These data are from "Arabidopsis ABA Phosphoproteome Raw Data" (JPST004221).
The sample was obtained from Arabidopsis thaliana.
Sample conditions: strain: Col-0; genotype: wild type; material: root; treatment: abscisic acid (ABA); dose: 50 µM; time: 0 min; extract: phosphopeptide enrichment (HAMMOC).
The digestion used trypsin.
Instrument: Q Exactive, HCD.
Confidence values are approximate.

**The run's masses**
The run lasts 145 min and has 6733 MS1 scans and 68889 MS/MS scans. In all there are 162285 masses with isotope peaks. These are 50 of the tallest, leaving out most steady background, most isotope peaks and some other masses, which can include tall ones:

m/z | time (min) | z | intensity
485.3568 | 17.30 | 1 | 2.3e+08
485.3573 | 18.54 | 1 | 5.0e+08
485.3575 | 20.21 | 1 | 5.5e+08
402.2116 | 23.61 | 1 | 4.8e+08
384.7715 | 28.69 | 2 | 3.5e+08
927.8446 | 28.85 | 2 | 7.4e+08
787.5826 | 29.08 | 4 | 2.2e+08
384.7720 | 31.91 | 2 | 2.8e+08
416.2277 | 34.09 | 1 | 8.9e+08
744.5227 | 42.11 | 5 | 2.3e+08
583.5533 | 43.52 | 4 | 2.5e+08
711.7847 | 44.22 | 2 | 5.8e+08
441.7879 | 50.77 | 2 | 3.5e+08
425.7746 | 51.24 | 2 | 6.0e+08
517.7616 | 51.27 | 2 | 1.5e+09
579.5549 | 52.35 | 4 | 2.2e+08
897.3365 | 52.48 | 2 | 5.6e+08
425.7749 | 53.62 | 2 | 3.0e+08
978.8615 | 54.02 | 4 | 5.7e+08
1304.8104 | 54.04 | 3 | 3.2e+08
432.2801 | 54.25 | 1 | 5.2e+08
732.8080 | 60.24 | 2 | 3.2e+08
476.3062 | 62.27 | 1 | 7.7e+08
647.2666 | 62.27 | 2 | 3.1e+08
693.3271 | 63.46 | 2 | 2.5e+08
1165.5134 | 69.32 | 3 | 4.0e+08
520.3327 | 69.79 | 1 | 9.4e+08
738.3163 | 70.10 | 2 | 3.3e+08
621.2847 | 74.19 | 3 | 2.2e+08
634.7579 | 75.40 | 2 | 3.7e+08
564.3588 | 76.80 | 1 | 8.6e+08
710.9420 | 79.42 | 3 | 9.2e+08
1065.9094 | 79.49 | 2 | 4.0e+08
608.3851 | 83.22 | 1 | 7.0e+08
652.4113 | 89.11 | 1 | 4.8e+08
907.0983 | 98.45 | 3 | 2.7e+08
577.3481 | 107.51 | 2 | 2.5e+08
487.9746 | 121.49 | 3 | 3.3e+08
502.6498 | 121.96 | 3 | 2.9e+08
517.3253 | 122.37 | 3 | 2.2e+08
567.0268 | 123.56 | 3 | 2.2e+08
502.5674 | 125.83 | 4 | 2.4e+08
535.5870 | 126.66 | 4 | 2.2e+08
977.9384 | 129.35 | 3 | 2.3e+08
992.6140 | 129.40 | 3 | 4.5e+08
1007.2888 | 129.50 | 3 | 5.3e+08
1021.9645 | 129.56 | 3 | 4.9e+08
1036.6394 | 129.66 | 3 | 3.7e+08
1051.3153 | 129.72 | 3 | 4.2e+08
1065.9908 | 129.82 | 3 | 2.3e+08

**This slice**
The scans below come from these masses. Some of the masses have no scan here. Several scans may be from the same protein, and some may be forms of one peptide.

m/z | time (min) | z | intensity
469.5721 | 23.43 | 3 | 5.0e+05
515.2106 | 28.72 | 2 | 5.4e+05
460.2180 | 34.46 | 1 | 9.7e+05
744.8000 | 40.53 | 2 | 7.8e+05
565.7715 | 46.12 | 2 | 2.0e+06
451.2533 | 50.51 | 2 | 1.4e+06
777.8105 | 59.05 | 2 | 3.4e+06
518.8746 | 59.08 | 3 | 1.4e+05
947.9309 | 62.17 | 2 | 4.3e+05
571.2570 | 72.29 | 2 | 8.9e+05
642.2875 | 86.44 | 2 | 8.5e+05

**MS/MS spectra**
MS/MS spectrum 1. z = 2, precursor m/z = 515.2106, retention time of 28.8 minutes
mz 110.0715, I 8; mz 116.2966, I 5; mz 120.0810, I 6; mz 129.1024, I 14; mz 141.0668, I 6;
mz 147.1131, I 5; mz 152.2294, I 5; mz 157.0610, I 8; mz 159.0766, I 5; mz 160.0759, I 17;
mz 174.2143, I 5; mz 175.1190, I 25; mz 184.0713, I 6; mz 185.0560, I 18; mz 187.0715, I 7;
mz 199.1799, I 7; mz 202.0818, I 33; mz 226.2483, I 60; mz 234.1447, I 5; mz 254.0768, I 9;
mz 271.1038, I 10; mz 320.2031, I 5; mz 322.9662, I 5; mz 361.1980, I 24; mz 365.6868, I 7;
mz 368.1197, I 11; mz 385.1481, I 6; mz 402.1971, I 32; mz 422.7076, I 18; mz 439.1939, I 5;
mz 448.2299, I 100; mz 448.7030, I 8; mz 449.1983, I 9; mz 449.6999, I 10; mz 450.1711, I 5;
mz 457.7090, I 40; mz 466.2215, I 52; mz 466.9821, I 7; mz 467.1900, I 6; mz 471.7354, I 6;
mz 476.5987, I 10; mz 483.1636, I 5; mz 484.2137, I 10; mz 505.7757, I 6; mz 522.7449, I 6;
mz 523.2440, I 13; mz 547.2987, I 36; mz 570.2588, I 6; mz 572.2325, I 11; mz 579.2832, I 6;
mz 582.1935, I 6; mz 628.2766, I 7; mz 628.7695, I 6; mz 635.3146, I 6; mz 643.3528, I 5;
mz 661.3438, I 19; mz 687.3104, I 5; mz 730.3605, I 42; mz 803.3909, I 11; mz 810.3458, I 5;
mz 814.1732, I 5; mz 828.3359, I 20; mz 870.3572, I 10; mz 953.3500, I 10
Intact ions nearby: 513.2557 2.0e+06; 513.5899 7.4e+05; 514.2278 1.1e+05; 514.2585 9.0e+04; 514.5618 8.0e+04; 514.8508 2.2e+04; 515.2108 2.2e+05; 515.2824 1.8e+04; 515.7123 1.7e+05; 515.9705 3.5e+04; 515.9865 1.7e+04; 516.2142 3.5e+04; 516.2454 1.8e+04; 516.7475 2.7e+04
Fragment annotation: 175.1190: y_1 +R; 361.1980: y_2 +W; 448.2299: y_3 +S; 547.2987: y_4 +V; 661.3438: y_5 +N; 828.3359: y_6 +S(ph); 202.0818: b_2 +SN; 582.1935: b_5 +S(ph)NV; 730.3605: y_6-H3PO4; 365.6868: y_6-H3PO4++; 422.7076: y_7-H3PO4++; 184.0713: b_2-H2O; 185.0560: b_2-NH3; 271.1038: b_3-H3PO4; 385.1481: b_4-H3PO4; 484.2137: b_5-H3PO4; 466.2215: precursor-H3PO4++
Peptide matches: {"SNS(ph)NVSWR": "secure, 99%"}
From: Protein OCTOPUS (OPS, Q9SS80) (or a close relative)

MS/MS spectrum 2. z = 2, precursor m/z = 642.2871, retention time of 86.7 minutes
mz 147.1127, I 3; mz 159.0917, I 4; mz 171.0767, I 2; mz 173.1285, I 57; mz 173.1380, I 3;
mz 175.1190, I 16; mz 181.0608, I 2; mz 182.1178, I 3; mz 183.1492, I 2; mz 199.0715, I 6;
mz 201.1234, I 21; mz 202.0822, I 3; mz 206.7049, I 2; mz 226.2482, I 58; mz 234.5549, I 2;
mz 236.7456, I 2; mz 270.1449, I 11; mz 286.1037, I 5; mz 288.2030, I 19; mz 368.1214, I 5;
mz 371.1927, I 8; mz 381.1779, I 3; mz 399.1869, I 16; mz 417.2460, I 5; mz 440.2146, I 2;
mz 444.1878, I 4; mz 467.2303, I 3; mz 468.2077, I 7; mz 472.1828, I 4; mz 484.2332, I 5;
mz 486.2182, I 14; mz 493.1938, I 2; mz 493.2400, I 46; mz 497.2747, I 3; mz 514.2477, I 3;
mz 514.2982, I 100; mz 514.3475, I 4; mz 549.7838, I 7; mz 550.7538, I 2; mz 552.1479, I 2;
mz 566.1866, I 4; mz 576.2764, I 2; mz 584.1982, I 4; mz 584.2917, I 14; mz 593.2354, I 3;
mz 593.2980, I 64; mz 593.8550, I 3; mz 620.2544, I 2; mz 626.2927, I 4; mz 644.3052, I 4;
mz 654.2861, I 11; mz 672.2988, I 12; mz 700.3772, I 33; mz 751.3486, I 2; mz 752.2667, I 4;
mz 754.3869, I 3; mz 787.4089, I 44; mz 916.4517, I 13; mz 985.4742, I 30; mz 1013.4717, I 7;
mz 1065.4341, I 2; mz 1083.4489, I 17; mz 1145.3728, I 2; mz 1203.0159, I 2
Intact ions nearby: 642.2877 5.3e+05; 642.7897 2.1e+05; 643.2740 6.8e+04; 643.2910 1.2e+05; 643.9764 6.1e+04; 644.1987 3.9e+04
Fragment annotation: 175.1190: y_1 +R; 288.2030: y_2 +L; 417.2460: y_3 +E; 514.2982: y_4 +P; 700.3772: y_5 +W; 787.4089: y_6 +S; 916.4517: y_7 +E; 1083.4489: y_8 +S(ph); 201.1234: b_2 +SL; 368.1214: b_3 +S(ph); 584.1982: b_5 +ES; 497.2747: y_4-NH3; 985.4742: y_8-H3PO4; 1065.4341: y_8-H2O; 493.2400: y_8-H3PO4++; 549.7838: y_9-H3PO4++; 270.1449: b_3-H3PO4; 399.1869: b_4-H3PO4; 486.2182: b_5-H3PO4; 566.1866: b_5-H2O; 672.2988: b_6-H3PO4; 752.2667: b_6-H2O; 173.1285: a_2; 593.2980: precursor-H3PO4++; 159.0917: W immonium
Peptide matches: {"SLS(ph)ESWPELR": "secure, 99%"}
From: Protein OCTOPUS (OPS, Q9SS80)

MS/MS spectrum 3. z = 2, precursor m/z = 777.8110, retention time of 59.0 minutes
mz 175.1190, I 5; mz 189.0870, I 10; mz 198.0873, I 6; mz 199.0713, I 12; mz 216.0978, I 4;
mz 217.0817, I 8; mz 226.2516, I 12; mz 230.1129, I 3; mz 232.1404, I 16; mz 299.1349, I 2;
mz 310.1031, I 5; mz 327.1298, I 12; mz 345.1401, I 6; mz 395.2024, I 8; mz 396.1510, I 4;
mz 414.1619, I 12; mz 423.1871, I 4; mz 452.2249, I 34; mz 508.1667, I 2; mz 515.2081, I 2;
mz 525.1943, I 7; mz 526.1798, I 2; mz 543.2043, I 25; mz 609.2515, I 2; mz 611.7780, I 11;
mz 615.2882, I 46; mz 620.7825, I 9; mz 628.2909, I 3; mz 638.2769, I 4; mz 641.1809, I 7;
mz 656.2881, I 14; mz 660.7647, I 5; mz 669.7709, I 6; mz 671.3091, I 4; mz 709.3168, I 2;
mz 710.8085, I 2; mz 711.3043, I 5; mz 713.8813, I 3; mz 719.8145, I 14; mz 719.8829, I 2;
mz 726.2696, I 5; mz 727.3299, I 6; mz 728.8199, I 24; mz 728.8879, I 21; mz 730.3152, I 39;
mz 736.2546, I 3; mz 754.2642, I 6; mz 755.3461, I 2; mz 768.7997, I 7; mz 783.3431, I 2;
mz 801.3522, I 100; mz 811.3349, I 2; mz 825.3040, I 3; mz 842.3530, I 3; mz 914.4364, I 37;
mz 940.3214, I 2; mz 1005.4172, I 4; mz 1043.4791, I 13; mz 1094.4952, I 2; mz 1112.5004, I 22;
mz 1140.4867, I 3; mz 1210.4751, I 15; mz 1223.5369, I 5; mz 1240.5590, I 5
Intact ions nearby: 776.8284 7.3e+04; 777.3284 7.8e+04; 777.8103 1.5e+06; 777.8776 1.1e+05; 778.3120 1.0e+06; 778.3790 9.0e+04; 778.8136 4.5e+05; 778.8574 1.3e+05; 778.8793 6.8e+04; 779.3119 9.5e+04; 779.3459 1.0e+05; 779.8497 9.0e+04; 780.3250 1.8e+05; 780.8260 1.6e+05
Fragment annotation: 175.1190: y_1 +R; 232.1404: y_2 +G; 395.2024: y_3 +Y; 452.2249: y_4 +G; 615.2882: y_5 +Y; 730.3152: y_6 +D; 801.3522: y_7 +A; 914.4364: y_8 +I; 1043.4791: y_9 +E; 1210.4751: y_10 +S(ph); 669.7709: y_11++ +Q; 217.0817: b_2 +DT; 345.1401: b_3 +Q; 641.1809: b_5 +S(ph)E; 754.2642: b_6 +I; 825.3040: b_7 +A; 940.3214: b_8 +D; 783.3431: y_7-H2O; 1112.5004: y_10-H3PO4; 1240.5590: y_11-H3PO4; 620.7825: y_11-H3PO4++; 660.7647: y_11-H2O++; 671.3091: y_12-H3PO4++; 199.0713: b_2-H2O; 327.1298: b_3-H2O; 414.1619: b_4-H3PO4; 543.2043: b_5-H3PO4; 656.2881: b_6-H3PO4; 736.2546: b_6-H2O; 727.3299: b_7-H3PO4; 842.3530: b_8-H3PO4; 1005.4172: b_9-H3PO4; 189.0870: a_2; 726.2696: a_6; 728.8199: precursor-H3PO4++; 768.7997: precursor-H2O++; 230.1129: TQ internal
Peptide matches: {"DTQS(ph)EIADYGYGR": "secure, 99%"}
From: Protein OCTOPUS (OPS, Q9SS80)

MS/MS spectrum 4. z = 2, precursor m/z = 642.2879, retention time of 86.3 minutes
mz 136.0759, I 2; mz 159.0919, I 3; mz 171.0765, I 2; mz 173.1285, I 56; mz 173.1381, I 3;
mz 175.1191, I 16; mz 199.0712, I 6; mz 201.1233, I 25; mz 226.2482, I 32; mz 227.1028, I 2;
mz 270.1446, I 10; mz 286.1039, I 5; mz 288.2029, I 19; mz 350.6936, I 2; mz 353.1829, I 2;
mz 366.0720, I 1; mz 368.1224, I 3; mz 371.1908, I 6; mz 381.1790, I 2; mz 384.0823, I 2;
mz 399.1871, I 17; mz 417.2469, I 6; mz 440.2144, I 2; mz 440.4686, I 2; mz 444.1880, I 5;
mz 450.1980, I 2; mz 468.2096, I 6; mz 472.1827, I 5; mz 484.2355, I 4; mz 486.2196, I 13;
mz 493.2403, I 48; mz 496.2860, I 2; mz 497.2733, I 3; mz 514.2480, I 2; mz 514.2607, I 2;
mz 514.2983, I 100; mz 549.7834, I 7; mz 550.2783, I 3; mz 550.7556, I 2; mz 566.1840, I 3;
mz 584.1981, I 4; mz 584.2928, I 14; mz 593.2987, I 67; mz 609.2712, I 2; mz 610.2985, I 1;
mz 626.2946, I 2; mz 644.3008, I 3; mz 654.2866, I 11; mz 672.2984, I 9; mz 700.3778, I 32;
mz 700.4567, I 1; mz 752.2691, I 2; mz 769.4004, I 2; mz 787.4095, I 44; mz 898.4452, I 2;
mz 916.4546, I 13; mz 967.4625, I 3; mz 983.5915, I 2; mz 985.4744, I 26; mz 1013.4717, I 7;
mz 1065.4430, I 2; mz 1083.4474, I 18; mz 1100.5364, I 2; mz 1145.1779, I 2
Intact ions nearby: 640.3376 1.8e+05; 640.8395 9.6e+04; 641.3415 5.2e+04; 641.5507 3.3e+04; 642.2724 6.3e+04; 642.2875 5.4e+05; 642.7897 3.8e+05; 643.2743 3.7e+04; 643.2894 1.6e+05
Same precursor as scan 2 and at about the same time. Shared peaks include scan 2's y_1, y_2, y_3, y_4, y_5, y_6, y_7 and y_8.
Fragment annotation: 175.1191: y_1 +R; 288.2029: y_2 +L; 417.2469: y_3 +E; 514.2983: y_4 +P; 700.3778: y_5 +W; 350.6936: y_5++; 787.4095: y_6 +S; 916.4546: y_7 +E; 1083.4474: y_8 +S(ph); 201.1233: b_2 +SL; 368.1224: b_3 +S(ph); 584.1981: b_5 +ES; 496.2860: y_4-H2O; 497.2733: y_4-NH3; 769.4004: y_6-H2O; 898.4452: y_7-H2O; 985.4744: y_8-H3PO4; 1065.4430: y_8-H2O; 493.2403: y_8-H3PO4++; 549.7834: y_9-H3PO4++; 270.1446: b_3-H3PO4; 399.1871: b_4-H3PO4; 486.2196: b_5-H3PO4; 566.1840: b_5-H2O; 672.2984: b_6-H3PO4; 752.2691: b_6-H2O; 173.1285: a_2; 593.2987: precursor-H3PO4++; 227.1028: PE internal; 366.0720: S(ph)ES-H2O internal; 384.0823: S(ph)ES internal; 159.0919: W immonium
Peptide matches: {"SLS(ph)ESWPELR": "secure, 99%"}
From: Protein OCTOPUS (OPS, Q9SS80)

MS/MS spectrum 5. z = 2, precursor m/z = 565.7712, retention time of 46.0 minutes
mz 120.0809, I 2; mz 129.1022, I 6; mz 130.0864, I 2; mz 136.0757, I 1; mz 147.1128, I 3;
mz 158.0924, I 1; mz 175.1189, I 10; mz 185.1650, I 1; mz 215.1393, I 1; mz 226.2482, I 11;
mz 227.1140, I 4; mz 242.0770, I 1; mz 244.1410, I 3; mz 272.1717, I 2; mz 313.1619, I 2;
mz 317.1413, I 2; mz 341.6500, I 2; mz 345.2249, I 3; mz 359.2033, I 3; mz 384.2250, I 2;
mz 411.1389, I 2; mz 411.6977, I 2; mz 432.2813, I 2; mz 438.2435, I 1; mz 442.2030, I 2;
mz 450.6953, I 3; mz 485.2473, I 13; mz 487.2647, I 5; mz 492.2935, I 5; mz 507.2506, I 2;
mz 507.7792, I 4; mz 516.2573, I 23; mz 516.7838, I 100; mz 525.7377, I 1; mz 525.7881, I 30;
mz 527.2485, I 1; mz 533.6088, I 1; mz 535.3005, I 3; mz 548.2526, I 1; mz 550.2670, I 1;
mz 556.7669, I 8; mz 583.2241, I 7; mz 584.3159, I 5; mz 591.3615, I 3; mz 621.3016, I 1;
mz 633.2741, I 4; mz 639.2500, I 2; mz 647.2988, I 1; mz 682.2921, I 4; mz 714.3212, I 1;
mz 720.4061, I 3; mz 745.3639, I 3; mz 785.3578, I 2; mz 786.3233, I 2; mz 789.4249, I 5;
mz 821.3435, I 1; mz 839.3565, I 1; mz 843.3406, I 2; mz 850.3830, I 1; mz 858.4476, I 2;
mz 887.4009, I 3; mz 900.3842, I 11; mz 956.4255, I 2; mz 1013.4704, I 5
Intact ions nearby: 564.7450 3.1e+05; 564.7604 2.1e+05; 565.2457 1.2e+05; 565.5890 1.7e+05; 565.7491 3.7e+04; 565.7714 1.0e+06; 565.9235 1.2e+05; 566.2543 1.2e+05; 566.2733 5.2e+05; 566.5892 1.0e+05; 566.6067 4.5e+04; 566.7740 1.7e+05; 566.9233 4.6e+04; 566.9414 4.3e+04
Fragment annotation: 175.1189: y_1 +R; 345.2249: y_3 +GI; 492.2935: y_4 +F; 591.3615: y_5 +V; 720.4061: y_6 +E; 887.4009: y_7 +S(ph); 244.1410: b_2 +SR; 411.1389: b_3 +S(ph); 639.2500: b_5 +EV; 786.3233: b_6 +F; 843.3406: b_7 +G; 956.4255: b_8 +I; 158.0924: y_1-NH3; 789.4249: y_7-H3PO4; 227.1140: b_2-NH3; 313.1619: b_3-H3PO4; 442.2030: b_4-H3PO4; 745.3639: b_7-H3PO4; 858.4476: b_8-H3PO4; 516.7838: precursor-H3PO4++; 556.7669: precursor-H2O++; 120.0809: F immonium
Peptide matches: {"SRS(ph)EVFGIR": "secure, 99%"}
From: Protein kinase domain-containing protein (At5g50860, A0A654G9U8)

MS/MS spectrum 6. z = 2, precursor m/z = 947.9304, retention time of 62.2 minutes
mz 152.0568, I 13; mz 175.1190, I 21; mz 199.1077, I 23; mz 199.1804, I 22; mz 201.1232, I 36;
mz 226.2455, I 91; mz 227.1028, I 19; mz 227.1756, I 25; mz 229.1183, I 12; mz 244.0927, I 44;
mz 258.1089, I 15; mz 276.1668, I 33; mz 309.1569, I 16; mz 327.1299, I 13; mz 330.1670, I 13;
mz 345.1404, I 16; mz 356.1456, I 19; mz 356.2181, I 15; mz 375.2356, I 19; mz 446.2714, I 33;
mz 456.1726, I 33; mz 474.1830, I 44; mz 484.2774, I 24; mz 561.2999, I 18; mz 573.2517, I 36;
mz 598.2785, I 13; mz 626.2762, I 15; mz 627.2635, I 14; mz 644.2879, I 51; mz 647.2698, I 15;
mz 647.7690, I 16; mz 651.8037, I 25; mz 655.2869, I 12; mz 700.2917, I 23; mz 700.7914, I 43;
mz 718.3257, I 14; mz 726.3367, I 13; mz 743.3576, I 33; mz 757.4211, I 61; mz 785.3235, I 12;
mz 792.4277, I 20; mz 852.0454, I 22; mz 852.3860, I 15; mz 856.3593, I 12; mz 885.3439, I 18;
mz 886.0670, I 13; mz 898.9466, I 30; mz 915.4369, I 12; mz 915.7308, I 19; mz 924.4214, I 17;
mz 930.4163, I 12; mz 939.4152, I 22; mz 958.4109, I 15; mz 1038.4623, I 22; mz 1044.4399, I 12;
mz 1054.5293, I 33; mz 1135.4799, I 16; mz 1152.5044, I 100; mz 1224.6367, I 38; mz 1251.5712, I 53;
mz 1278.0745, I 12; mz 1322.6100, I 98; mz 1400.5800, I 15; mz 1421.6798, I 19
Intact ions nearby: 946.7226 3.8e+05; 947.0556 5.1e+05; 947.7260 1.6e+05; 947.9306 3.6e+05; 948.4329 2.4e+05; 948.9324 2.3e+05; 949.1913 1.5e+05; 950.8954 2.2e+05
Fragment annotation: 175.1190: y_1 +R; 276.1668: y_2 +T; 375.2356: y_3 +V; 446.2714: y_4 +A; 561.2999: y_5 +D; 757.4211: y_7 +PV; 924.4214: y_8 +S(ph); 1038.4623: y_9 +N; 1152.5044: y_10 +N; 1251.5712: y_11 +V; 1322.6100: y_12 +A; 1421.6798: y_13 +V; 244.0927: b_2 +NE; 345.1404: b_3 +T; 474.1830: b_4 +E; 573.2517: b_5 +V; 644.2879: b_6 +A; 743.3576: b_7 +V; 1054.5293: y_10-H3PO4; 1135.4799: y_10-NH3; 1224.6367: y_12-H3PO4; 327.1299: b_3-H2O; 456.1726: b_4-H2O; 626.2762: b_6-H2O; 627.2635: b_6-NH3; 726.3367: b_7-NH3; 898.9466: precursor-H3PO4++; 939.4152: precursor-NH3++; 201.1232: VT internal; 229.1183: EV internal; 330.1670: TEV internal
Peptide matches: {"NETEVAVNNS(ph)PVDAVTR": "secure, 99%"}
From: Single-stranded nucleic acid binding R3H protein (T7M13.15, Q9SG83)

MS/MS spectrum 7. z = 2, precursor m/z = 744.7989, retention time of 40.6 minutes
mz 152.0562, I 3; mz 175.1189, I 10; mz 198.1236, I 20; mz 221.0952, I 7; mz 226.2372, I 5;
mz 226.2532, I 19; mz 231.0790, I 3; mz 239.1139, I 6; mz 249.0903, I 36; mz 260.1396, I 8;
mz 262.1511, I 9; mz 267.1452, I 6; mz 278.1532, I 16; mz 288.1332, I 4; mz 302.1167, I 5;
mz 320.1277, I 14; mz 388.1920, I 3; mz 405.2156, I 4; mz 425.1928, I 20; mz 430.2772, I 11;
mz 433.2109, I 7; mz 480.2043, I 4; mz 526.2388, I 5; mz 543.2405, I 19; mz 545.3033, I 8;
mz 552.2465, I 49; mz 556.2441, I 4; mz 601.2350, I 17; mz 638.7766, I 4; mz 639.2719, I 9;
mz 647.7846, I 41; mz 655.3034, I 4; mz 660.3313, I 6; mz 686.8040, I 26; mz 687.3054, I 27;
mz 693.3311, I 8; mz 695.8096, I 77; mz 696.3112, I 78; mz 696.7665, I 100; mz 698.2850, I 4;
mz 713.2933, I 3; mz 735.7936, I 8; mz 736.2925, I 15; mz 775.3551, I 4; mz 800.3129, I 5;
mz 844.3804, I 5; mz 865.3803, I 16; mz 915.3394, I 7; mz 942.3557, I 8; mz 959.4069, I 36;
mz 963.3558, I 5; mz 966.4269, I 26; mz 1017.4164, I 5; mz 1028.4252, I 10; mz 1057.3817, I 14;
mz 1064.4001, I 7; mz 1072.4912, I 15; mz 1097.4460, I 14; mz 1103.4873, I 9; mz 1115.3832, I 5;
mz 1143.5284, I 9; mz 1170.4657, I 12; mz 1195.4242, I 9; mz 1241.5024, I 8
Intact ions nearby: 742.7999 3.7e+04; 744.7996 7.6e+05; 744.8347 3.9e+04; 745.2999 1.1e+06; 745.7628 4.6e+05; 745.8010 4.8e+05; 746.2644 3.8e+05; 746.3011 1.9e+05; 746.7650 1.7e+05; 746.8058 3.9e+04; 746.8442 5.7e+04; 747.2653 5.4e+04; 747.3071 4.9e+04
Fragment annotation: 175.1189: y_1 +R; 262.1511: y_2 +S; 963.3558: y_9; 1064.4001: y_10 +T; 601.2350: y_11++ +H; 288.1332: b_2 +TW; 425.1928: b_3 +H; 526.2388: b_4 +T; 698.2850: b_6 +GD; 388.1920: y_4-H3PO4; 693.3311: y_7-H3PO4; 865.3803: y_9-H3PO4; 966.4269: y_10-H3PO4; 1103.4873: y_11-H3PO4; 552.2465: y_11-H3PO4++; 260.1396: a_2; 695.8096: precursor-H3PO4++; 735.7936: precursor-H2O++; 696.3112: precursor-H3PO4++ iso1
Peptide matches: {"TWHTGDFSAGS(ph)SR": "uncertain, 55%", "TWHTGDFS(ph)AGSSR": "uncertain, 40%"}
Too few site-determining ions to place the modification firmly.
From: Protein kinase domain-containing protein (At5g50860, A0A654G9U8)

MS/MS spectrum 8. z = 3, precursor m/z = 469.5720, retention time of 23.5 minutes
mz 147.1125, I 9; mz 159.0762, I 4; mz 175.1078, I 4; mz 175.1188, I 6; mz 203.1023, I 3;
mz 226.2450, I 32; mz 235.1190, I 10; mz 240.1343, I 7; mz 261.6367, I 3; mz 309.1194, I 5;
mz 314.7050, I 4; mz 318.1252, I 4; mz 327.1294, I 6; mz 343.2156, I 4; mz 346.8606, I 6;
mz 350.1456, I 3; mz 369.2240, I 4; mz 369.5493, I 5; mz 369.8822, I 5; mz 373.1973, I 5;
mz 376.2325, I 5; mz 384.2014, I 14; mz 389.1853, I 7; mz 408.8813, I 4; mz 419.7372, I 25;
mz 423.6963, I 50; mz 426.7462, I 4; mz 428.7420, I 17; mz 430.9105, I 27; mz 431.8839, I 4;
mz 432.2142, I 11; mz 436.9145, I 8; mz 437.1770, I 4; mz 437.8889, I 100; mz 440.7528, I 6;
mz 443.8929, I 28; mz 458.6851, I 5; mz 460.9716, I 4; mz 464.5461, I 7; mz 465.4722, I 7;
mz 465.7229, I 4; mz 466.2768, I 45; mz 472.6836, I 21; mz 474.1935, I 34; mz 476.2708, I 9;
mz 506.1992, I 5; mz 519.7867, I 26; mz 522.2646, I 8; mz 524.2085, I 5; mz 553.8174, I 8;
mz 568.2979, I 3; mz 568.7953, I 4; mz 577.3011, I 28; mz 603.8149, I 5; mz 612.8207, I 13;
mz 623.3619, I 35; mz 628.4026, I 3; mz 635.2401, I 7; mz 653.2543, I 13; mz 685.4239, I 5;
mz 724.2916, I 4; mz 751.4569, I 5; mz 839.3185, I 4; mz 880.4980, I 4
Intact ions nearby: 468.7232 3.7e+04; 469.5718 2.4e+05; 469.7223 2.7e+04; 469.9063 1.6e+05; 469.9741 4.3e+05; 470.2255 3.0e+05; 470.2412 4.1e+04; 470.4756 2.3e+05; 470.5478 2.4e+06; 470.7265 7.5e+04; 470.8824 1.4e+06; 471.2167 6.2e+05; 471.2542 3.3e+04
Fragment annotation: 147.1125: y_1 +K; 628.4026: y_6; 314.7050: y_6++; 685.4239: y_7 +G; 343.2156: y_7++; 373.1973: y_10+++ +KS(ph)H; 203.1023: b_2 +TT; 553.8174: y_11-H3PO4++; 175.1078: a_2; 436.9145: precursor-H3PO4+++
Peptide matches: {"TTSKS(ph)HGPLTAVK": "uncertain, 50%", "TTS(ph)KSHGPLTAVK": "uncertain, 40%"}
Too few site-determining ions to place the modification firmly.
From: Protein STRUBBELIG-RECEPTOR FAMILY 1 (SRF1, Q06BH3)

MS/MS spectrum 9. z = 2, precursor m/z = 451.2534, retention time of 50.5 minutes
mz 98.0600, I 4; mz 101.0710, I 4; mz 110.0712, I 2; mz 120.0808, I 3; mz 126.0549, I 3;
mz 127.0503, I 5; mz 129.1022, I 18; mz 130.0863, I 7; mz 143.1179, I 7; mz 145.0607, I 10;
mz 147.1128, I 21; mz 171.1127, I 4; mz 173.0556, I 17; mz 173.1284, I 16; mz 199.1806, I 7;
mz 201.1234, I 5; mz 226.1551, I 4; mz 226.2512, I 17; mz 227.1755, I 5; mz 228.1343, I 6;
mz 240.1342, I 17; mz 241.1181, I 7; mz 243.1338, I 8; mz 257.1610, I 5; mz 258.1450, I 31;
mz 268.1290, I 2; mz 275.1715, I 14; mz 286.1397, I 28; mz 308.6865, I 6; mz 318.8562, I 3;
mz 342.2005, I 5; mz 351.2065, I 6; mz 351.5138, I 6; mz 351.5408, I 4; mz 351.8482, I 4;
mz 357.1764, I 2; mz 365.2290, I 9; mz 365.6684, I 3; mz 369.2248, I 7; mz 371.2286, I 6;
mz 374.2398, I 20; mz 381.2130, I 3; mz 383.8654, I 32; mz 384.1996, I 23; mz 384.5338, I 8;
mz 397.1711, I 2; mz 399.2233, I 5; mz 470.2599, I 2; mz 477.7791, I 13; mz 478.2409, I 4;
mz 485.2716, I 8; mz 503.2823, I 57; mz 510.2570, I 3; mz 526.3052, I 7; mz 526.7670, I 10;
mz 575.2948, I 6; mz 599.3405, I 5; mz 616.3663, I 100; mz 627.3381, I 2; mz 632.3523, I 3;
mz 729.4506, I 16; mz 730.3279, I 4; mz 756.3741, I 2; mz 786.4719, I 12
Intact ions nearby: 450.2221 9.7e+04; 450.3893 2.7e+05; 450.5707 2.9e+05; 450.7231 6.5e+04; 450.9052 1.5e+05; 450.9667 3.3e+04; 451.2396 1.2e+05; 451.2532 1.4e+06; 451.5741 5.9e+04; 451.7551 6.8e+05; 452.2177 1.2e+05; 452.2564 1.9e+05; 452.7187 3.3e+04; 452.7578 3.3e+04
Fragment annotation: 147.1128: y_1 +K; 275.1715: y_2 +Q; 374.2398: y_3 +V; 503.2823: y_4 +E; 616.3663: y_5 +I; 308.6865: y_5++; 729.4506: y_6 +L; 365.2290: y_6++; 173.0556: b_2 +GD; 286.1397: b_3 +L; 399.2233: b_4 +I; 627.3381: b_6 +EV; 129.1022: y_1-H2O; 130.0863: y_1-NH3; 257.1610: y_2-H2O; 485.2716: y_4-H2O; 599.3405: y_5-NH3; 268.1290: b_3-H2O; 381.2130: b_4-H2O; 510.2570: b_5-H2O; 145.0607: a_2; 258.1450: a_3; 371.2286: a_4; 199.1806: LI-CO internal; 227.1755: LI internal; 228.1343: VQ internal; 243.1338: IE internal; 342.2005: DLI internal; 357.1764: EVQ internal; 470.2599: IEVQ internal; 101.0710: Q immonium
Peptide matches: {"GDLIEVQK": "uncertain, 55%", "GDLIEQVK": "outside chance, 20%"}
These differ by one swap of neighbours.

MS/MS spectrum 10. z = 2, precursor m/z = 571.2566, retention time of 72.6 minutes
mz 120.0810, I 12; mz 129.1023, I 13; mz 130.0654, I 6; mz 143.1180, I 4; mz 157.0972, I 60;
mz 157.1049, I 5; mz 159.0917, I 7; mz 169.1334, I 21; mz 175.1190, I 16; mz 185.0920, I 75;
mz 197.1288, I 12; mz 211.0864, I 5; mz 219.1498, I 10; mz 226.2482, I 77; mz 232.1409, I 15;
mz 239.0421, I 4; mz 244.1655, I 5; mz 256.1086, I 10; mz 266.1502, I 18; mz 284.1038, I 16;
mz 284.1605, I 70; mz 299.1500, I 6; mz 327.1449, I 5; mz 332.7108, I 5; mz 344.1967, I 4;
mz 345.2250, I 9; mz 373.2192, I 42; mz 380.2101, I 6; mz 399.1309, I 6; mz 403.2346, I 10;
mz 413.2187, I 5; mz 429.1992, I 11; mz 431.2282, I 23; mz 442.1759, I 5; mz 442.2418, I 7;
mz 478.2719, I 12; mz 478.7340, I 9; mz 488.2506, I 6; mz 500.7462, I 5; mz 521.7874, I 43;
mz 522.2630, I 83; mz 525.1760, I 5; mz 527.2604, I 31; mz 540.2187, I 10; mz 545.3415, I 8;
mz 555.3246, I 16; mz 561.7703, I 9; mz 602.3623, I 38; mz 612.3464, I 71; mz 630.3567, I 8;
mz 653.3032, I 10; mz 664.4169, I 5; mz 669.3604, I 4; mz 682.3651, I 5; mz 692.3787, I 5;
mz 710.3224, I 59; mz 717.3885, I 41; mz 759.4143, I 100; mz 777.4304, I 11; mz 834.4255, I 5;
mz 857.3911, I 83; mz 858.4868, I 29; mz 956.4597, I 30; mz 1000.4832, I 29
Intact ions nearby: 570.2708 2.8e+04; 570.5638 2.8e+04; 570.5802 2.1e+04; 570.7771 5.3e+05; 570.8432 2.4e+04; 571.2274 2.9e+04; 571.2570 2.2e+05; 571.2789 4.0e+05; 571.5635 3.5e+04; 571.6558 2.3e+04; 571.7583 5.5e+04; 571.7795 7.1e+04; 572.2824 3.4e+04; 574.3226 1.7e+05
Fragment annotation: 175.1190: y_1 +R; 232.1409: y_2 +G; 345.2250: y_3 +I; 545.3415: y_5 +SL; 602.3623: y_6 +G; 717.3885: y_7 +D; 239.0421: b_2 +AS(ph); 327.1449: b_3-H3PO4; 442.1759: b_4-H3PO4; 522.2630: precursor-H3PO4++; 159.0917: W immonium
Peptide matches: {"AS(ph)WDGSLIGR": "secure, 99%"}
From: Protein OCTOPUS (OPS, Q9SS80)

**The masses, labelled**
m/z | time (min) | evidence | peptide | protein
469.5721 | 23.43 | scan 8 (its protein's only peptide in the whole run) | TTSKS(ph)HGPLTAVK (site uncertain) | SRF1 (rests on one peptide)
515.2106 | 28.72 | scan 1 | SNS(ph)NVSWR | OPS (or a close relative)
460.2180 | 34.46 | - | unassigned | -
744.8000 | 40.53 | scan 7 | TWHTGDFSAGS(ph)SR (site uncertain) | Protein kinase domain-containing protein (A0A654G9U8)
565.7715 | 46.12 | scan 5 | SRS(ph)EVFGIR | Protein kinase domain-containing protein (A0A654G9U8)
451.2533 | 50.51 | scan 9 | GDLIEVQK (uncertain) | -
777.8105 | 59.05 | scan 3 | DTQS(ph)EIADYGYGR | OPS
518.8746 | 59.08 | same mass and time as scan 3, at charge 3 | DTQS(ph)EIADYGYGR | OPS
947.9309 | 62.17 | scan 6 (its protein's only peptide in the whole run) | NETEVAVNNS(ph)PVDAVTR | T7M13.15 (rests on one peptide)
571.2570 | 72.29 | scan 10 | AS(ph)WDGSLIGR | OPS
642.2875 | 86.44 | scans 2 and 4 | SLS(ph)ESWPELR | OPS

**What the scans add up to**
- Scans 1, 2, 3, 4 and 10: 4 peptides of Protein OCTOPUS (OPS, Q9SS80). These scans cover residues 315-327, 371-380, 580-589 and 603-610 of its 685 residues. 1 of the peptides could also come from a close relative.
- Scans 5 and 7: 2 peptides of Protein kinase domain-containing protein (At5g50860, A0A654G9U8). These scans cover residues 67-79 and 571-579 of its 580 residues.